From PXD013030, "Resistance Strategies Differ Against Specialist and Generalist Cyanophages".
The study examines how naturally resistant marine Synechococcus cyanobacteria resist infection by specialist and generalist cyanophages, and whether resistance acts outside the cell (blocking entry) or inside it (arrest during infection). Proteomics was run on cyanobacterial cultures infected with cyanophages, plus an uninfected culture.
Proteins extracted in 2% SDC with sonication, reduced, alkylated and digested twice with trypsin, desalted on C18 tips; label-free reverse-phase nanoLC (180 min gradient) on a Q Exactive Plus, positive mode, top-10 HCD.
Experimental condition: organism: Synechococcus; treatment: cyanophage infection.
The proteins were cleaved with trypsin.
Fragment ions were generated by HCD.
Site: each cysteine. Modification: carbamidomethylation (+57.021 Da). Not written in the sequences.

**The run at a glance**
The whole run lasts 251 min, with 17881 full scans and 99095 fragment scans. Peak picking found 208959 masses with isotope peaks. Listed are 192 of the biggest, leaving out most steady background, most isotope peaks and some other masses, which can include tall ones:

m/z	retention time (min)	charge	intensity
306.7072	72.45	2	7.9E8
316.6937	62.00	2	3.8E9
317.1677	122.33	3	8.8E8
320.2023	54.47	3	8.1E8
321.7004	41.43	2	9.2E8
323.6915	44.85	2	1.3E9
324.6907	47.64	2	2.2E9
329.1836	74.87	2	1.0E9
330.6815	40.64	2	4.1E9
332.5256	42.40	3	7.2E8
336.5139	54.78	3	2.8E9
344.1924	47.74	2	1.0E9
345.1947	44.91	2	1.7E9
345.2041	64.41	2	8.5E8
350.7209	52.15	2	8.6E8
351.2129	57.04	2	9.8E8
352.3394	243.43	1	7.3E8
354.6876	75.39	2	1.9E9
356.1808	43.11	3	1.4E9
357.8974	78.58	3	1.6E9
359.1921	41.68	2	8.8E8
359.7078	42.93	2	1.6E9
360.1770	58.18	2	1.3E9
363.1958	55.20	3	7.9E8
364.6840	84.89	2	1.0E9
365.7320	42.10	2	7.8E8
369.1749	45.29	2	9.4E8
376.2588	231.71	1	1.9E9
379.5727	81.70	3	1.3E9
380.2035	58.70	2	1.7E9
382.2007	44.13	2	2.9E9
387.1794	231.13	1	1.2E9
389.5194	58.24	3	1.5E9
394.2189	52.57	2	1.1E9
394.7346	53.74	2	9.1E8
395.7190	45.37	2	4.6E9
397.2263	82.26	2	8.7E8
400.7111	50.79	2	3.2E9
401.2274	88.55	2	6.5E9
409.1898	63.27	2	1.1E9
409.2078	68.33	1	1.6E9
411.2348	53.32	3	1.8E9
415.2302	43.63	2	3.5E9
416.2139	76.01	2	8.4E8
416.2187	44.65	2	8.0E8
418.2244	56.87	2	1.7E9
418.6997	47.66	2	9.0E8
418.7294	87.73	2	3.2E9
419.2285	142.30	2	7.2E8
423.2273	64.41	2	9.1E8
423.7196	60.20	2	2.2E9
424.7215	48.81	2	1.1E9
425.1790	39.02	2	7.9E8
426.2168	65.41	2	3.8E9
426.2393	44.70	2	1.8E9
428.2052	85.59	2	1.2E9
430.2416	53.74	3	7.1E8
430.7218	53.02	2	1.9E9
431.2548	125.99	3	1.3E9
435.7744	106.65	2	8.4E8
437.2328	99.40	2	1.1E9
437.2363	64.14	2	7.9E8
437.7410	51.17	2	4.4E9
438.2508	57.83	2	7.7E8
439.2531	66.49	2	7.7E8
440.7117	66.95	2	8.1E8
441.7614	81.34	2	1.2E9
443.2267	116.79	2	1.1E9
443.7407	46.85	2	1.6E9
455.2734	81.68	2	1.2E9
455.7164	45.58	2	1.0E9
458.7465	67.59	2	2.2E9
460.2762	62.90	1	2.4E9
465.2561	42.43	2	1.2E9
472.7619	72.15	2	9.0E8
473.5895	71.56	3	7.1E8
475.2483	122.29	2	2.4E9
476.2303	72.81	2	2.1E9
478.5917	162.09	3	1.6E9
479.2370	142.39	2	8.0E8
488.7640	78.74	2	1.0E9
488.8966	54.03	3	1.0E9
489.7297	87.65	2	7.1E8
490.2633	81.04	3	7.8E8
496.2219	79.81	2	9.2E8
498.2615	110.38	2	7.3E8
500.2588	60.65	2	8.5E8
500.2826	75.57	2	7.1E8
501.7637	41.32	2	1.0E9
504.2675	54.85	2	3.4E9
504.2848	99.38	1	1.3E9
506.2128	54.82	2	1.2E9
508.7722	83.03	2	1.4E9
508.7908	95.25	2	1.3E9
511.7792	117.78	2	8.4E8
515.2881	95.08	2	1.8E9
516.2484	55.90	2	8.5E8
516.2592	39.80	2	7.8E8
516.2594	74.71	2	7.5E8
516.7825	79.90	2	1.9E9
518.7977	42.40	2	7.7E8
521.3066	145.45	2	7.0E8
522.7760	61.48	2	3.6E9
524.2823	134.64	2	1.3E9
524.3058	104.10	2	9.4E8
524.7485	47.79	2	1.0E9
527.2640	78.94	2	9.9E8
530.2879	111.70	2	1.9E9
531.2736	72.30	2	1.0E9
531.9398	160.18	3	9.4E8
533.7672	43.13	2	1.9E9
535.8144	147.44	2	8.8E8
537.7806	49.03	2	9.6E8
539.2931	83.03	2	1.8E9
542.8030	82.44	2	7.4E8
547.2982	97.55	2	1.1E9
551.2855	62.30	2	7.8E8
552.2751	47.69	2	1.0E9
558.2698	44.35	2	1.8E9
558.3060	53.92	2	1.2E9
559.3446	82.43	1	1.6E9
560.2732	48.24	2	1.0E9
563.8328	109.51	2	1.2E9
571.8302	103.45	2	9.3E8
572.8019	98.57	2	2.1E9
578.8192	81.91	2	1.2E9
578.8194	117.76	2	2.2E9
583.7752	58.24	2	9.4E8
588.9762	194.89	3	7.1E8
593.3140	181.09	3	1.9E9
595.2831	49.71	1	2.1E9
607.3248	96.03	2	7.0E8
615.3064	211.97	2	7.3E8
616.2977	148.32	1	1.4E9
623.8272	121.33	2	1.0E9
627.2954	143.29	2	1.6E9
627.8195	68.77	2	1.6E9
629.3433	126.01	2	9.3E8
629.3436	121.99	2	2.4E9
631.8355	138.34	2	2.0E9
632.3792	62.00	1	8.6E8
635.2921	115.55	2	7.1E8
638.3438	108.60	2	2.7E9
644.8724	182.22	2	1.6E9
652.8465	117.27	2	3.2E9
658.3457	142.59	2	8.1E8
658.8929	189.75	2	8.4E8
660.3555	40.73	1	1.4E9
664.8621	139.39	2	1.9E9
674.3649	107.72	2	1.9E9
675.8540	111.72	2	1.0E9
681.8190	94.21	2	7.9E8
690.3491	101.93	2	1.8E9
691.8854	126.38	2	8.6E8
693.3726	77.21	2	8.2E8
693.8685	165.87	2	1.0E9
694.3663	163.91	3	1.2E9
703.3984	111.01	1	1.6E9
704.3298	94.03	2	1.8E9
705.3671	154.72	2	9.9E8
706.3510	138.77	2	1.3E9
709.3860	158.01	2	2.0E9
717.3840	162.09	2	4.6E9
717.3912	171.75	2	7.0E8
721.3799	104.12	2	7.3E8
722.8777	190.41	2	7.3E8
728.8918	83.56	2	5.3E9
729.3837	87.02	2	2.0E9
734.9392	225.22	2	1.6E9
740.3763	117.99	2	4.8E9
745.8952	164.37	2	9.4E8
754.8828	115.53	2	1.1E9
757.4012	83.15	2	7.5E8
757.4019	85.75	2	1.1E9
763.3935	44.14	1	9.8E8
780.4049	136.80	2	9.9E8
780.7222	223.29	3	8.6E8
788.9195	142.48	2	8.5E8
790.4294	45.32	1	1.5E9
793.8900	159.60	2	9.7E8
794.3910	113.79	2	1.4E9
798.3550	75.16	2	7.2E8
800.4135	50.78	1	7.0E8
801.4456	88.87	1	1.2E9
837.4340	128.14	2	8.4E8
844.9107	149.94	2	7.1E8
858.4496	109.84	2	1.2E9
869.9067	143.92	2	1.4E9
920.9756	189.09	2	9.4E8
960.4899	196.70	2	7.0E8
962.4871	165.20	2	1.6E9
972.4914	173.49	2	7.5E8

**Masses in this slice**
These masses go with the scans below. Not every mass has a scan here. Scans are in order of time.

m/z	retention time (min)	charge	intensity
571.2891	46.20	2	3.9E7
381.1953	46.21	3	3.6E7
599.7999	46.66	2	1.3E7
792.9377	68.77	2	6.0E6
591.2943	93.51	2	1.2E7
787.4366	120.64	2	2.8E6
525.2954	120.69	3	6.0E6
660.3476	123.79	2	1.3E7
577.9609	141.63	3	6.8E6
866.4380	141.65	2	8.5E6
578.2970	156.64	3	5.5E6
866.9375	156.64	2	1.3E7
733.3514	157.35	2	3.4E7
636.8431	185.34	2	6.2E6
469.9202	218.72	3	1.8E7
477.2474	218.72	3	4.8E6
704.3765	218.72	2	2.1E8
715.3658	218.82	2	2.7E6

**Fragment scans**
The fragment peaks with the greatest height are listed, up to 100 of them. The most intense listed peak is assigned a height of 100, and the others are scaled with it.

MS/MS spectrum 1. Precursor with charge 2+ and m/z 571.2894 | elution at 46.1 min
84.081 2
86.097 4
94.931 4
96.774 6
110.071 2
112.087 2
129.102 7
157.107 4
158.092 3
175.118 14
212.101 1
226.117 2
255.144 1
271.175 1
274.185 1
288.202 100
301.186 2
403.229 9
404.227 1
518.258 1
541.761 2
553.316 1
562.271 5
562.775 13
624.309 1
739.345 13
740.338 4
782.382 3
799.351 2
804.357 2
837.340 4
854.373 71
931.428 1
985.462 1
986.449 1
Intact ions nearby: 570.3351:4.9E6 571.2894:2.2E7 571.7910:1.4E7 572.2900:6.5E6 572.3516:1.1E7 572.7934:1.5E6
Call: RGPQQGDDLR [99%]
Assigned peaks:
86.097 → Imm-L/I
112.087 → Imm-R-NH3
157.107 → y1-H2O
158.092 → y1-NH3
175.118 → y1
226.117 → internal-PQ
271.175 → y2-NH3
288.202 → y2
403.229 → y3
518.258 → y4
562.775 → precursor-NH3(2+)
739.345 → b7
837.340 → b8-NH3
854.373 → b8
985.462 → y9

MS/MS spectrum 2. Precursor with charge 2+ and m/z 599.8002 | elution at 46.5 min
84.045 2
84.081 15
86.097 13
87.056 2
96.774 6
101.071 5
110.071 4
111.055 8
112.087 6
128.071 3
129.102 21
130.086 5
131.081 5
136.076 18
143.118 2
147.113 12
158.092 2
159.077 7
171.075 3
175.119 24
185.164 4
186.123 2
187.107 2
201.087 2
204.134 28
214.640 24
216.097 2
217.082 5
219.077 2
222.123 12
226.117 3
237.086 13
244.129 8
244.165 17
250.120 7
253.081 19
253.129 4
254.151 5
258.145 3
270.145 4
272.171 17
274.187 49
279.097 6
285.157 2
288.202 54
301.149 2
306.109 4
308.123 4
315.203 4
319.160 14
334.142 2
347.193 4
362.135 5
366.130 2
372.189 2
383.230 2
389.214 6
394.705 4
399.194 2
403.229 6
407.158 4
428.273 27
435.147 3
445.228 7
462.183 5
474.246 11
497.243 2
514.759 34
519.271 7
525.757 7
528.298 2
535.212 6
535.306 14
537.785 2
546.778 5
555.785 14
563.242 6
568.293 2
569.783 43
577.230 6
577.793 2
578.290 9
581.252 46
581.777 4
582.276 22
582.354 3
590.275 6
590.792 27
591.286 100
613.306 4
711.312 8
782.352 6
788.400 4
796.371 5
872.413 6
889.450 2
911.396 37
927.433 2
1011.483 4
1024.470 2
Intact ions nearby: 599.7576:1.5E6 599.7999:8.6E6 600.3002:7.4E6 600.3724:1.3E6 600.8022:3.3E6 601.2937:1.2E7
Call: none found

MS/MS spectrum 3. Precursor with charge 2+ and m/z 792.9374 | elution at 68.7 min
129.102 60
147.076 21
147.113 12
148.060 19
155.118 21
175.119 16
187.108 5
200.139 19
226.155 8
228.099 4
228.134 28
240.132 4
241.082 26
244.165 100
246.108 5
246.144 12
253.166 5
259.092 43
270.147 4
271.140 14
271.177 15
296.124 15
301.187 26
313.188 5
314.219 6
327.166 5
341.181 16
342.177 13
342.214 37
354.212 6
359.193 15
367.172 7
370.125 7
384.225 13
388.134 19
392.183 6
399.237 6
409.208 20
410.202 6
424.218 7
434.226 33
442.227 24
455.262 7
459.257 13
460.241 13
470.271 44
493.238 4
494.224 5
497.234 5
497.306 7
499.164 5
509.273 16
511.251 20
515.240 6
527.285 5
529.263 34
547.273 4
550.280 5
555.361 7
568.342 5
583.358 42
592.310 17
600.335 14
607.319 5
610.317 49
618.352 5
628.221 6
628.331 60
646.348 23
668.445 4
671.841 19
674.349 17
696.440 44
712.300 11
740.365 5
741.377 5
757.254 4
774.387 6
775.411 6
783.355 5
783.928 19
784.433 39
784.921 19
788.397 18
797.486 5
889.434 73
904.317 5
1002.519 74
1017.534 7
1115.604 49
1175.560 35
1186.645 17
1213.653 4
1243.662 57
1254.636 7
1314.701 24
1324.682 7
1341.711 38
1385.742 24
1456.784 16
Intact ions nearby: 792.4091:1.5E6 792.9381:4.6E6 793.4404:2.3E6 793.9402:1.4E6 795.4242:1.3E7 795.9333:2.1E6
Call: KAAAGALITNTNSQPK [99%]
Assigned peaks:
129.102 → y1-H2O
147.113 → y1
200.139 → b2
226.155 → y2-H2O
244.165 → y2
253.166 → b3-H2O
271.140 → internal-AAAG
271.177 → b3
313.188 → internal-AGAL
314.219 → a4
342.214 → b4
354.212 → y3-H2O
399.237 → b5
442.227 → y4-NH3
459.257 → y4
470.271 → b6
555.361 → a7
583.358 → b7
668.445 → a8
674.349 → y6
696.440 → b8
783.928 → precursor-H2O(2+)
784.433 → precursor-NH3(2+)
788.397 → y7
797.486 → b9
889.434 → y8
1002.519 → y9
1115.604 → y10
1186.645 → y11
1213.653 → b13
1243.662 → y12
1314.701 → y13
1324.682 → b14-NH3
1341.711 → b14
1385.742 → y14
1456.784 → y15

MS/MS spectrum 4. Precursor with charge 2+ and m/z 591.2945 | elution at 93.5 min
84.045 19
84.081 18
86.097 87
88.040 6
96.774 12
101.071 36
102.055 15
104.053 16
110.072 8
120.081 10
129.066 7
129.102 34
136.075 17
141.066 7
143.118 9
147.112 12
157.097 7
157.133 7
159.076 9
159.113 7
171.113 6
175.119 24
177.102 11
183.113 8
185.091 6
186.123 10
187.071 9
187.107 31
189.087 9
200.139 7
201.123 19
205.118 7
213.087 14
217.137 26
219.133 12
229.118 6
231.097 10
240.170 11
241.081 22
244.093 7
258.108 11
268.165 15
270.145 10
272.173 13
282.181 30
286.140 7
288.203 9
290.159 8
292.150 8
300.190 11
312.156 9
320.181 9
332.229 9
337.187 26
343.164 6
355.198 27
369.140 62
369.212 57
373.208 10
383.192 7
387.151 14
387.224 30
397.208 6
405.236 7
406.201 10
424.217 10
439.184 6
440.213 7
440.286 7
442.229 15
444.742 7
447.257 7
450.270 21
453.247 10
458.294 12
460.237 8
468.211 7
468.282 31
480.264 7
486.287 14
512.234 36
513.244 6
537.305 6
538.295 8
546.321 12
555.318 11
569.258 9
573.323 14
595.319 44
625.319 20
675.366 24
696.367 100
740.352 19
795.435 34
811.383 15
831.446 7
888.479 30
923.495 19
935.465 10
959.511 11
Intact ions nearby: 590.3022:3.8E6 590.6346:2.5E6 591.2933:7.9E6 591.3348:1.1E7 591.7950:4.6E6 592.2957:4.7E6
Call: EEQVTGSYLR [99%]
Assigned peaks:
84.045 → Imm-E-H2O
86.097 → Imm-L/I
101.071 → Imm-Q
102.055 → a1
136.075 → Imm-Y
175.119 → y1
231.097 → a2
241.081 → b2-H2O
288.203 → y2
369.140 → b3-H2O
387.151 → b3
453.247 → y8-H2O(2+)
468.211 → b4-H2O
538.295 → y4
569.258 → b5-H2O
595.319 → y5
696.367 → y6
795.435 → y7
923.495 → y8

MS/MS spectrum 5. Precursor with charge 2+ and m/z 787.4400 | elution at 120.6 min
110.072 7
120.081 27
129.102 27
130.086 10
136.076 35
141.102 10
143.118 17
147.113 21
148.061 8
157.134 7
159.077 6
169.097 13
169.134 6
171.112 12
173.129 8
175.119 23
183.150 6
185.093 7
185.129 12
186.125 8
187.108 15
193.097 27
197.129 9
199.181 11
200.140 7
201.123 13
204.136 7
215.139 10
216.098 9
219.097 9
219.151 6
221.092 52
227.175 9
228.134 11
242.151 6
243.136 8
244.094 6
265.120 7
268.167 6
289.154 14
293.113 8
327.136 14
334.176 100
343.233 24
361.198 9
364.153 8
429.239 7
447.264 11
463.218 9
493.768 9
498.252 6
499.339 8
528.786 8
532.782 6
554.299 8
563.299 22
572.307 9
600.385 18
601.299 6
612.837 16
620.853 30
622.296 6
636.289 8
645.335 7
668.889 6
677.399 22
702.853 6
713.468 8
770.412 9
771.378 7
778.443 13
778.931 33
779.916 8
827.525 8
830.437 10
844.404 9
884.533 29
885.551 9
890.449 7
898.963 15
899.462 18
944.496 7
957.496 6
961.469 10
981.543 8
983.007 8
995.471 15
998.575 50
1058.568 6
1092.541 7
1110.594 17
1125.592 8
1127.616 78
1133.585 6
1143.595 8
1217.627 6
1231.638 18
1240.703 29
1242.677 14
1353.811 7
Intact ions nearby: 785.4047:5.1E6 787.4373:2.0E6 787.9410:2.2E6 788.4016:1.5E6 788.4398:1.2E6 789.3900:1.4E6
Call: GYLIENGNLTRPVK [99%]
Assigned peaks:
129.102 → y1-H2O
130.086 → y1-NH3
136.076 → Imm-Y
147.113 → y1
169.134 → internal-PV-CO
193.097 → a2
197.129 → internal-PV
199.181 → internal-LI-CO
200.140 → internal-NL-CO
215.139 → internal-LT
216.098 → internal-EN-CO
221.092 → b2
227.175 → internal-LI
228.134 → internal-NL
243.136 → internal-IE
244.094 → internal-EN
334.176 → b3
343.233 → y3
447.264 → b4
499.339 → y4
600.385 → y5
620.853 → y11(2+)
668.889 → y12-NH3(2+)
677.399 → y12(2+)
713.468 → y6
778.443 → precursor-H2O(2+)
778.931 → precursor-NH3(2+)
884.533 → y8
981.543 → y9-NH3
998.575 → y9
1110.594 → y10-NH3
1127.616 → y10
1231.638 → b11
1240.703 → y11

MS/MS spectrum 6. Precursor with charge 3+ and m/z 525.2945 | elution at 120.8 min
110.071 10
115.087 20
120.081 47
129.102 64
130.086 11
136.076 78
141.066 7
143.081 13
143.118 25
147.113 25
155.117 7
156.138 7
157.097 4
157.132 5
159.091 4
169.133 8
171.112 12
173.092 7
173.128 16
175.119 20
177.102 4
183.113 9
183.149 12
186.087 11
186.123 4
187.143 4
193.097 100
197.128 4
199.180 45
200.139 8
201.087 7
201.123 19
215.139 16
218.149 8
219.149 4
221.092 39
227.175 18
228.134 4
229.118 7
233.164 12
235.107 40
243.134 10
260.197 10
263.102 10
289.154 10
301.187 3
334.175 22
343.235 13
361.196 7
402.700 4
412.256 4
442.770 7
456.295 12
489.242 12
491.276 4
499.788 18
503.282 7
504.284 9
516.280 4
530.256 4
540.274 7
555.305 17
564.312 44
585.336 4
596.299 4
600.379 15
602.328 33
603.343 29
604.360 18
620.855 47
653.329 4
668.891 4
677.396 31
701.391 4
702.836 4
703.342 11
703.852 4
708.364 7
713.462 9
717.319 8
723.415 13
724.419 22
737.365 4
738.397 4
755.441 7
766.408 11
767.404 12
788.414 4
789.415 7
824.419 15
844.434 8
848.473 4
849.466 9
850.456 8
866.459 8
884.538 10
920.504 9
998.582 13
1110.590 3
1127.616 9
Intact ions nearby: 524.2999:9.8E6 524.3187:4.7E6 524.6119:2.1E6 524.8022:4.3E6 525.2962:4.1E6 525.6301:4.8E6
The same neutral mass as scan 5, in a different charge state and at about the same time. The peaks in common include that scan's y3, y5, y6, y8, y9, y10, y11(2+) and y12(2+).
Call: GYLIENGNLTRPVK [99%]
Assigned peaks:
129.102 → y1-H2O
130.086 → y1-NH3
136.076 → Imm-Y
147.113 → y1
193.097 → a2
221.092 → b2
334.175 → b3
343.235 → y3
442.770 → y8(2+)
491.276 → y9-NH3(2+)
499.788 → y9(2+)
555.305 → y10-H2O(2+)
564.312 → y10(2+)
600.379 → y5
620.855 → y11(2+)
668.891 → y12-NH3(2+)
677.396 → y12(2+)
713.462 → y6
884.538 → y8
998.582 → y9
1110.590 → y10-NH3
1127.616 → y10

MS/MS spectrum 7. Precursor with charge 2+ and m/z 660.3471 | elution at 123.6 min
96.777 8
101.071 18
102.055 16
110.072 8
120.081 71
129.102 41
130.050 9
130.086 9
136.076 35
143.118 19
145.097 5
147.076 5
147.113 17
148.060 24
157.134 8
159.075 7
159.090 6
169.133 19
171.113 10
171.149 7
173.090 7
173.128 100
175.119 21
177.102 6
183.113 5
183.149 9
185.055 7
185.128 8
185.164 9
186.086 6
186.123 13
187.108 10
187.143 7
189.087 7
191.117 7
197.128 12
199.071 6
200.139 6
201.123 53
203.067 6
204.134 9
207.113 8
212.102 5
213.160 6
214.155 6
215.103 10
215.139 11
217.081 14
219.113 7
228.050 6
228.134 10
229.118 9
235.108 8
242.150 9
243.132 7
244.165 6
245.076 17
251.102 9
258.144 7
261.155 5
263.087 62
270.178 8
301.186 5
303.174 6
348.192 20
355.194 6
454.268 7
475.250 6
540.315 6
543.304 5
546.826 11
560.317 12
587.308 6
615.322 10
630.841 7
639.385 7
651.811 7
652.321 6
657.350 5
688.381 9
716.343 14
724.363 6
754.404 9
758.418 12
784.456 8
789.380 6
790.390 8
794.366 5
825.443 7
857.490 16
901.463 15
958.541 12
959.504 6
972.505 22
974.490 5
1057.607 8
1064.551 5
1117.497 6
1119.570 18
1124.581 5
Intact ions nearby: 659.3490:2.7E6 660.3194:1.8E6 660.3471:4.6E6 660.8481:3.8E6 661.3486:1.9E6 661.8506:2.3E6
Call: SIFAGKPVSAVDE [99%]
Assigned peaks:
102.055 → Imm-E
120.081 → Imm-F
130.050 → y1-H2O
148.060 → y1
173.128 → a2
183.113 → b2-H2O
201.123 → b2
245.076 → y2-H2O
258.144 → internal-VSA
263.087 → y2
348.192 → b3
454.268 → internal-PVSAV
716.343 → y7
901.463 → y9
958.541 → b10
972.505 → y10
1057.607 → b11
1119.570 → y11

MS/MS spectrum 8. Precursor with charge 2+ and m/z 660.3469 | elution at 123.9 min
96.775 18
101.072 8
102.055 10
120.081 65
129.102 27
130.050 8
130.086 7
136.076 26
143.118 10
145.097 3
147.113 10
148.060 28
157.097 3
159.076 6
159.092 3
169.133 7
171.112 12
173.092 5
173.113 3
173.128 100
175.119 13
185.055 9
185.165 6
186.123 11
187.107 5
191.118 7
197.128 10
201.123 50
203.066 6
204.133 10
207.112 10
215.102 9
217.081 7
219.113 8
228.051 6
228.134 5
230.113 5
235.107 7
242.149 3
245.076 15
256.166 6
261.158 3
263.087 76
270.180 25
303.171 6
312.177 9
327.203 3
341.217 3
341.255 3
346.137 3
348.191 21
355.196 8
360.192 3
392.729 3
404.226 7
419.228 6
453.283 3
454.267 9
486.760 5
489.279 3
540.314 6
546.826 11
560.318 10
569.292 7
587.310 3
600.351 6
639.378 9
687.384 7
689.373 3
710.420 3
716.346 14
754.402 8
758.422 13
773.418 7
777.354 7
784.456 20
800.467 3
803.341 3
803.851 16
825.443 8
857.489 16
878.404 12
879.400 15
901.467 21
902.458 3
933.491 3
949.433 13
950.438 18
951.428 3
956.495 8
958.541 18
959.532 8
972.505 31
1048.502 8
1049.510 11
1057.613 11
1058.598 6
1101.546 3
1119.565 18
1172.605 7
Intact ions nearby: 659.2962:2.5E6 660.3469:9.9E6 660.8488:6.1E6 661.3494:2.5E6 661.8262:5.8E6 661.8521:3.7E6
The same precursor as scan 7 and at about the same time. Recurring here: scan 7's b10, b11, y1, y2, y7, y9, y10 and y11.
Call: SIFAGKPVSAVDE [99%]
Assigned peaks:
102.055 → Imm-E
120.081 → Imm-F
130.050 → y1-H2O
143.118 → internal-AV-CO
148.060 → y1
159.076 → internal-SA
169.133 → internal-PV-CO
171.112 → internal-AV
173.128 → a2
186.123 → internal-GK
187.107 → internal-VS
191.118 → internal-FA-CO
197.128 → internal-PV
201.123 → b2
215.102 → internal-VD
219.113 → internal-FA
245.076 → y2-H2O
261.158 → internal-IF
263.087 → y2
348.191 → b3
355.196 → internal-PVSA
404.226 → internal-FAGK
419.228 → b4
454.267 → internal-PVSAV
486.760 → y10(2+)
569.292 → internal-PVSAVD
716.346 → y7
800.467 → b8
901.467 → y9
958.541 → b10
972.505 → y10
1057.613 → b11
1101.546 → y11-H2O
1119.565 → y11

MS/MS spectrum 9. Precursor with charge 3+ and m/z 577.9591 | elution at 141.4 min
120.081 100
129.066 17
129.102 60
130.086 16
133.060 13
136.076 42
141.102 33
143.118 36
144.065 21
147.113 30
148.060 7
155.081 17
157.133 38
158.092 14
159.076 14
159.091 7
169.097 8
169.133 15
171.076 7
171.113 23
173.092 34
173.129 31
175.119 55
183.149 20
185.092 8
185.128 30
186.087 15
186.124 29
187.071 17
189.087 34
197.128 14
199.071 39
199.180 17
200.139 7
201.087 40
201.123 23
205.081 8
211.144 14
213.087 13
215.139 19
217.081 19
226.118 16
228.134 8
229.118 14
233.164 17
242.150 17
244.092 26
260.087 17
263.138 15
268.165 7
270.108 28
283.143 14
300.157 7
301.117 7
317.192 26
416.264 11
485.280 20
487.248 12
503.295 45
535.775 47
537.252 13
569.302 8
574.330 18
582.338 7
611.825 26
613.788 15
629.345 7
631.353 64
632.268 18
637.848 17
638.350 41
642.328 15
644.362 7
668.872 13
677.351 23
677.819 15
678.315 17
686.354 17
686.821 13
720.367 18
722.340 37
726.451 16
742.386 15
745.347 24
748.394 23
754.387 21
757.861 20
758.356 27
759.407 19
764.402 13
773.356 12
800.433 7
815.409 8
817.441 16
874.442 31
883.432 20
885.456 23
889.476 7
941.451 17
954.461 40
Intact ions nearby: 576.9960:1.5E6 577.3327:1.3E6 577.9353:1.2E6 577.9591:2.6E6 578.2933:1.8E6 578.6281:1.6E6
Call: AIECSALIDQGASVAAR [99%]
Assigned peaks:
157.133 → a2
158.092 → y1-NH3
175.119 → y1
185.128 → b2
242.150 → internal-VAA
317.192 → y3
416.264 → y4
485.280 → y5-H2O
503.295 → y5
574.330 → y6
631.353 → y7
632.268 → b6
742.386 → y8-NH3
745.347 → b7
759.407 → y8
874.442 → y9

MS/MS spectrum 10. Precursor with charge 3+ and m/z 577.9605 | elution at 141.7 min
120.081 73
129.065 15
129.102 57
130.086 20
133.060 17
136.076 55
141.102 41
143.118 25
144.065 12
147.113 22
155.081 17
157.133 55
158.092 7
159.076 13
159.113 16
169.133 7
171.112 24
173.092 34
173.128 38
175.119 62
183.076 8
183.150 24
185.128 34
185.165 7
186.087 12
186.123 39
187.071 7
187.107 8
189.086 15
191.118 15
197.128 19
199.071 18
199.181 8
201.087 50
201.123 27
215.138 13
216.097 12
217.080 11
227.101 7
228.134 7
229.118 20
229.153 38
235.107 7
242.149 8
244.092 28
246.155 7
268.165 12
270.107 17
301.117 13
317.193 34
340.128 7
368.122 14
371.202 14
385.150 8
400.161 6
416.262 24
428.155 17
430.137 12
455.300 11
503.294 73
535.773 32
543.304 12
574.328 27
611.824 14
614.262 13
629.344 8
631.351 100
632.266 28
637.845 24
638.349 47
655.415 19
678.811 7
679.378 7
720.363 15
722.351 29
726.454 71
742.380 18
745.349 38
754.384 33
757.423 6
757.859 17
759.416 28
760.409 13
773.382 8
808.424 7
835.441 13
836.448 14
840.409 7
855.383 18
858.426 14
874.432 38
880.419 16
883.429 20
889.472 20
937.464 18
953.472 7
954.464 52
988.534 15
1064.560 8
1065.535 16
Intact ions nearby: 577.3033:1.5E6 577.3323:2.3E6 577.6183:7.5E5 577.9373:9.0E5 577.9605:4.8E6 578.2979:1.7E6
The same precursor as scan 9 and at about the same time. The peaks in common include scan 9's y1, y3, y4, y5, y6, y7, y8 and y9.
Call: AIECSALIDQGASVAAR [99%]
Assigned peaks:
157.133 → a2
158.092 → y1-NH3
175.119 → y1
185.128 → b2
216.097 → internal-GAS
242.149 → internal-VAA
246.155 → y2
317.193 → y3
371.202 → y8-H2O(2+)
416.262 → y4
503.294 → y5
574.328 → y6
614.262 → b6-H2O
631.351 → y7
632.266 → b6
742.380 → y8-NH3
745.349 → b7
759.416 → y8
858.426 → b8
874.432 → y9

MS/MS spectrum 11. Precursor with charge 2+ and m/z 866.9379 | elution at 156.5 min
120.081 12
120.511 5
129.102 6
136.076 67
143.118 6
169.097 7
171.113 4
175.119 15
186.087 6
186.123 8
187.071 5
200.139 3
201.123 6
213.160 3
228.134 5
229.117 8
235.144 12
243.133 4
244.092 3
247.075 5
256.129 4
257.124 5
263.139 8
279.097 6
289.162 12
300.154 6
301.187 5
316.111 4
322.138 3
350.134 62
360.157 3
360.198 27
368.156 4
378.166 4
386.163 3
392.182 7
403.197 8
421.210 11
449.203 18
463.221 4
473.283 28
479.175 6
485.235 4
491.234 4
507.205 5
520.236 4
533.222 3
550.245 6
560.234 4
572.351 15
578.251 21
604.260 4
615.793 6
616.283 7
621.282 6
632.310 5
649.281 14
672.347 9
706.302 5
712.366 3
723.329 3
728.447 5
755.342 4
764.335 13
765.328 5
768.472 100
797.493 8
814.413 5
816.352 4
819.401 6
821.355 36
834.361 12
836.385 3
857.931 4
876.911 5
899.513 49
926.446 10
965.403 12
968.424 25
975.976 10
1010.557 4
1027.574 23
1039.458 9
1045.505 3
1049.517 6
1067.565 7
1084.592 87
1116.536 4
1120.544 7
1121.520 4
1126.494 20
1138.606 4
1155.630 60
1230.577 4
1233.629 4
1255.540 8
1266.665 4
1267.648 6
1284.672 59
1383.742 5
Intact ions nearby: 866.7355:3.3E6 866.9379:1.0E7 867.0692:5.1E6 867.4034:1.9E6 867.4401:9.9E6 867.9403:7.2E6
Call: ADYVEAGQMPVVLANR [99%]
Assigned peaks:
136.076 → Imm-Y
175.119 → y1
186.087 → internal-GQ
187.071 → b2
201.123 → internal-VE-CO
213.160 → internal-VL
229.117 → internal-VE
235.144 → internal-YV-CO
257.124 → internal-AGQ
263.139 → internal-YV
279.097 → internal-DY
289.162 → y2
300.154 → internal-VEA
322.138 → a3
350.134 → b3
360.198 → y3
378.166 → internal-DYV
392.182 → internal-YVE
421.210 → a4
449.203 → b4
463.221 → internal-YVEA
473.283 → y4
507.205 → internal-DYVE
560.234 → b5-H2O
572.351 → y5
578.251 → b5
649.281 → b6
706.302 → b7
768.472 → y7
816.352 → b8-H2O
834.361 → b8
857.931 → precursor-H2O(2+)
899.513 → y8
965.403 → b9
1027.574 → y9
1067.565 → y10-NH3
1084.592 → y10
1138.606 → y11-NH3
1155.630 → y11
1266.665 → y12-H2O
1267.648 → y12-NH3
1284.672 → y12
1383.742 → y13

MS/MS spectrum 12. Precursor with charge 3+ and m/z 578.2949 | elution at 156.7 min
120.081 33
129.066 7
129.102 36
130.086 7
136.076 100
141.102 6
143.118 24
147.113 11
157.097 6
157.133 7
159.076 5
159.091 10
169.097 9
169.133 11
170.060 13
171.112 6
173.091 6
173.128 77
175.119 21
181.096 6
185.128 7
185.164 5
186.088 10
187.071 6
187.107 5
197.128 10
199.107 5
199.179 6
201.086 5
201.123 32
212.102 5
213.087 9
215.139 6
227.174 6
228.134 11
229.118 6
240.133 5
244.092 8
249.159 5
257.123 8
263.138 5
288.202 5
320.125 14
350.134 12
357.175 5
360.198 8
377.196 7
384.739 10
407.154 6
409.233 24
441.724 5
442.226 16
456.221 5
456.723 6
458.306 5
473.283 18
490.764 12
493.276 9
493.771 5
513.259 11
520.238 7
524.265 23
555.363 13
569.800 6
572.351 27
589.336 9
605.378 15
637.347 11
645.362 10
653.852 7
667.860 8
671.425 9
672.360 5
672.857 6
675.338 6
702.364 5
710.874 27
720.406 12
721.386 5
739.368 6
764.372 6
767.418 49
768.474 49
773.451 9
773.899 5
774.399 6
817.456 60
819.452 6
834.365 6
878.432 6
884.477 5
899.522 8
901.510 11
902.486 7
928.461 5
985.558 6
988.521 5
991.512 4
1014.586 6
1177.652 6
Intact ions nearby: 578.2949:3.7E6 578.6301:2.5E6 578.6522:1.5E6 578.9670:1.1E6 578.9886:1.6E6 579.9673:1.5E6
The same neutral mass as scan 11, in a different charge state and at about the same time. The peaks in common include that scan's b3, b8, y1, y3, y4, y5, y7 and y8.
Call: ADYVEAGQMPVVLANR [99%]
Assigned peaks:
136.076 → Imm-Y
159.076 → a2
175.119 → y1
187.071 → b2
257.123 → internal-AGQ
350.134 → b3
357.175 → internal-VEAG
360.198 → y3
384.739 → y7(2+)
473.283 → y4
569.800 → y11-NH3(2+)
572.351 → y5
671.425 → y6
768.474 → y7
773.899 → y14(2+)
774.399 → y14(2+) 13C
834.365 → b8
899.522 → y8

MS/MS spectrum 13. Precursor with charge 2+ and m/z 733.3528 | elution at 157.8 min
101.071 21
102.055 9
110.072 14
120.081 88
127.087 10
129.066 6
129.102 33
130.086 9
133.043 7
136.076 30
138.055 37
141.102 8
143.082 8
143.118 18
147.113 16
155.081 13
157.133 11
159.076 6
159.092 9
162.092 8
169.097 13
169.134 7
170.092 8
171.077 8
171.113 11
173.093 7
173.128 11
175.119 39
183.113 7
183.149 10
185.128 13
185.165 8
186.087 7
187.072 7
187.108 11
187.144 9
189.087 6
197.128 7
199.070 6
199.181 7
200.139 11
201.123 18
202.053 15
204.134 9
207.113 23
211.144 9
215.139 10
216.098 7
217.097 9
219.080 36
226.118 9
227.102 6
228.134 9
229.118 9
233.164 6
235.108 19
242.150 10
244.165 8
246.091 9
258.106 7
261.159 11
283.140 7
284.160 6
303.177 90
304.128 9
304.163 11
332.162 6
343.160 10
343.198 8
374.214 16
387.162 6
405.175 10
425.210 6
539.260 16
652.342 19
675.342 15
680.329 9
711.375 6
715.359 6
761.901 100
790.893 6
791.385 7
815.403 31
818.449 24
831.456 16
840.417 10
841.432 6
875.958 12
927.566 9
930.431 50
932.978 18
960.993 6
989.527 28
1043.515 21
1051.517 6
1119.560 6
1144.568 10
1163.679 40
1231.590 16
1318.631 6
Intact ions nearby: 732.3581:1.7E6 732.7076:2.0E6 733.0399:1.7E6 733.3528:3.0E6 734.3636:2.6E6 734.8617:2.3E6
Call: FSSTLDYINSYR [99%]
Assigned peaks:
120.081 → Imm-F
136.076 → Imm-Y
175.119 → y1
207.113 → a2
217.097 → b2-H2O
235.108 → b2
304.128 → b3-H2O
405.175 → b4-H2O
425.210 → y3
539.260 → y4
652.342 → y5
815.403 → y6
930.431 → y7
1043.515 → y8
1144.568 → y9
1231.590 → y10
1318.631 → y11

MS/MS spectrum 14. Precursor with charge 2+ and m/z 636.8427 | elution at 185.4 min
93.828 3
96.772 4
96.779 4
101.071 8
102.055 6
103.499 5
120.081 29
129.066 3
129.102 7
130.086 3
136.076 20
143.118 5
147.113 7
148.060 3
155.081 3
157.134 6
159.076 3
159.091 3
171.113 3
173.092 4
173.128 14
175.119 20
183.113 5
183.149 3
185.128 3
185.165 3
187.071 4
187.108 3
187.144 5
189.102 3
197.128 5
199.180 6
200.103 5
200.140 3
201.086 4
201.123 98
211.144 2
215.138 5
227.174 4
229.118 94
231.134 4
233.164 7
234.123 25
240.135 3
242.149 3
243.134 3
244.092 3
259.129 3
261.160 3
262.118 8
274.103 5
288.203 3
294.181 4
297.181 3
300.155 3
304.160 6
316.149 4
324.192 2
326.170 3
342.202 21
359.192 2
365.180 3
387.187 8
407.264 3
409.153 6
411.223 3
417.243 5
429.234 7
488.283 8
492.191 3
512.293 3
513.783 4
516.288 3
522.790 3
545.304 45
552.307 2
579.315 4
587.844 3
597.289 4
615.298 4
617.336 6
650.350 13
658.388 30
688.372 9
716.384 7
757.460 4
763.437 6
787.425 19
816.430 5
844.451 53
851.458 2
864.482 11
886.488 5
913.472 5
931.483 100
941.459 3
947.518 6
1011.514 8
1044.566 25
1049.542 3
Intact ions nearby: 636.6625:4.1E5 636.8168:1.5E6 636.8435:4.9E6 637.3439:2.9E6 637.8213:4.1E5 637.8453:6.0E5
Call: DLLSGEIGALER [99%]
Assigned peaks:
101.071 → internal-GA-CO
102.055 → Imm-E
129.066 → internal-GA
143.118 → internal-IG-CO
157.134 → internal-AL-CO
159.076 → internal-GE-CO
171.113 → internal-IG
175.119 → y1
185.128 → internal-AL
187.071 → internal-GE
199.180 → internal-LL-CO
201.123 → a2
215.138 → internal-EI-CO
227.174 → internal-LL
229.118 → b2
242.149 → internal-IGA
243.134 → internal-EI
274.103 → internal-SGE
300.155 → internal-GEI
304.160 → y2
324.192 → b3-H2O
342.202 → b3
387.187 → internal-LSGE
411.223 → b4-H2O
417.243 → y3
429.234 → b4
488.283 → y4
513.783 → y10-H2O(2+)
522.790 → y10(2+)
545.304 → y5
597.289 → b6-H2O
615.298 → b6
658.388 → y6
787.425 → y7
844.451 → y8
913.472 → y9-H2O
931.483 → y9
1044.566 → y10

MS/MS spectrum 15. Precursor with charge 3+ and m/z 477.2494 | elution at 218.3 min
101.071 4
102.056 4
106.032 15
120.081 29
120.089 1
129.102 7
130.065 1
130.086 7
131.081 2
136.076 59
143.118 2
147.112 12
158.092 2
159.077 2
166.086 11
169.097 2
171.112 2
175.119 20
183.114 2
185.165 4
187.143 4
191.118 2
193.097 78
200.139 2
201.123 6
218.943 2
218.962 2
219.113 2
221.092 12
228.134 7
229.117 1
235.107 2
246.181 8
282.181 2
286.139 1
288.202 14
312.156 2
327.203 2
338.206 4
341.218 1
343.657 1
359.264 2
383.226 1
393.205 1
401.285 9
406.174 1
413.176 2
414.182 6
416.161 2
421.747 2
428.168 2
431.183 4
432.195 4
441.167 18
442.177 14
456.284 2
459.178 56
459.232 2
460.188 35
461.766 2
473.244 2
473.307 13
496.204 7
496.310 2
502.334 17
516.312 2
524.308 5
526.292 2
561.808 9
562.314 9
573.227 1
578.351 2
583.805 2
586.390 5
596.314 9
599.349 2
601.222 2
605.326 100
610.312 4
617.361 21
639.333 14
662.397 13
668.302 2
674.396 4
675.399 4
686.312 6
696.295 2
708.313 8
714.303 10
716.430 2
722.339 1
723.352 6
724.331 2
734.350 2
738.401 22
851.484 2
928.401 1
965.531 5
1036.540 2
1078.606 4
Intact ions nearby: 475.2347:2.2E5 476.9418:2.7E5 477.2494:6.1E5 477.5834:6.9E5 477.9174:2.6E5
Call: GYSAEAIVDTILR with a sodium ion in place of a proton (+21.982 Da); the site is not settled [90%]
Assigned peaks:
102.056 → Imm-E
131.081 → internal-SA-CO
136.076 → Imm-Y
158.092 → y1-NH3
159.077 → internal-SA
175.119 → y1
193.097 → a2
221.092 → b2
288.202 → y2
401.285 → y3
461.766 → y8(2+)
502.334 → y4
526.292 → y9(2+)
561.808 → y10(2+)
562.314 → y10(2+) 13C
596.314 → y11-H2O(2+)
605.326 → y11(2+)
639.333 → y5
738.401 → y6
851.484 → y7
928.401 → b9

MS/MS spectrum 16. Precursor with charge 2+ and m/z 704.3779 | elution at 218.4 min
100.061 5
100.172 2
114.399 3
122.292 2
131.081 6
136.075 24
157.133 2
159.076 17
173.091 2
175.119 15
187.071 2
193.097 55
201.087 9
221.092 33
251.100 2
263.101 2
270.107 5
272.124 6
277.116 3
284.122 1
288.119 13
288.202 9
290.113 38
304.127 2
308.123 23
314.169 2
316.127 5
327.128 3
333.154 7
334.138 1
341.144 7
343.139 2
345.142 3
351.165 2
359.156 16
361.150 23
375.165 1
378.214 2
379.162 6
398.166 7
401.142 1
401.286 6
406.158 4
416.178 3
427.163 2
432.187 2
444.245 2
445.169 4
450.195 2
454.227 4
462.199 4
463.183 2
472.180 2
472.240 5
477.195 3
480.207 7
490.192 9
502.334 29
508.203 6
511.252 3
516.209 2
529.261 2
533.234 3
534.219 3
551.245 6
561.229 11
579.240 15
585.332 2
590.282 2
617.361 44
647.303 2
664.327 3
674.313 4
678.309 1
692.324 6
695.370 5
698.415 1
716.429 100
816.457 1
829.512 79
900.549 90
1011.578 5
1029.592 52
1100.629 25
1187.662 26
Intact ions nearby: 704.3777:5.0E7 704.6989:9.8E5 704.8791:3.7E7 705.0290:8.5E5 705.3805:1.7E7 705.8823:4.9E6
Compared with scan 15, this peptide measures about 21.99 Da lighter. The peaks in common include scan 15's b2, y1, y2, y3 and y4. Moved by the same mass: scan 15's y5 to 617.361, y6 to 716.429, y7 to 829.512.
Call: GYSAEAIVDTILR [99%]
Assigned peaks:
131.081 → internal-SA-CO
136.075 → Imm-Y
159.076 → internal-SA
173.091 → internal-AE-CO
175.119 → y1
193.097 → a2
201.087 → internal-AE
221.092 → b2
251.100 → internal-YS
270.107 → internal-SAE-H2O
272.124 → internal-AEA
288.119 → internal-SAE
288.202 → y2
290.113 → b3-H2O
308.123 → b3
314.169 → internal-EAI
351.165 → a4
359.156 → internal-SAEA
361.150 → b4-H2O
379.162 → b4
401.286 → y3
480.207 → a5
490.192 → b5-H2O
502.334 → y4
508.203 → b5
551.245 → a6
561.229 → b6-H2O
579.240 → b6
585.332 → y11-H2O(2+)
617.361 → y5
664.327 → a7
674.313 → b7-H2O
692.324 → b7
695.370 → precursor-H2O(2+)
698.415 → y6-H2O
716.429 → y6
829.512 → y7
900.549 → y8
1011.578 → y9-H2O
1029.592 → y9
1100.629 → y10
1187.662 → y11

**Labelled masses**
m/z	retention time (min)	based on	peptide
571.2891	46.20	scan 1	RGPQQGDDLR
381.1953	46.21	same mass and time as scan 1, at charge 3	RGPQQGDDLR
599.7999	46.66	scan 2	no label
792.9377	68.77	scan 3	KAAAGALITNTNSQPK
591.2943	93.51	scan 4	EEQVTGSYLR
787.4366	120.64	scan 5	GYLIENGNLTRPVK
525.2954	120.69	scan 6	GYLIENGNLTRPVK
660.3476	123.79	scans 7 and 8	SIFAGKPVSAVDE
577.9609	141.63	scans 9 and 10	AIECSALIDQGASVAAR
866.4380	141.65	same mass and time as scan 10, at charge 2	AIECSALIDQGASVAAR
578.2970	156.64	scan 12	ADYVEAGQMPVVLANR
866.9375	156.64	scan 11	ADYVEAGQMPVVLANR
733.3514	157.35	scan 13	FSSTLDYINSYR
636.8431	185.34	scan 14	DLLSGEIGALER
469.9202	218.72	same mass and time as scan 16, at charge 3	GYSAEAIVDTILR
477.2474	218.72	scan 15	GYSAEAIVDTILR and a sodium ion in place of a proton (+21.982 Da), position not fixed by the fragments
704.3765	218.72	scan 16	GYSAEAIVDTILR
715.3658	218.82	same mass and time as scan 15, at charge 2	GYSAEAIVDTILR with a sodium ion in place of a proton (+21.982 Da); the site is not settled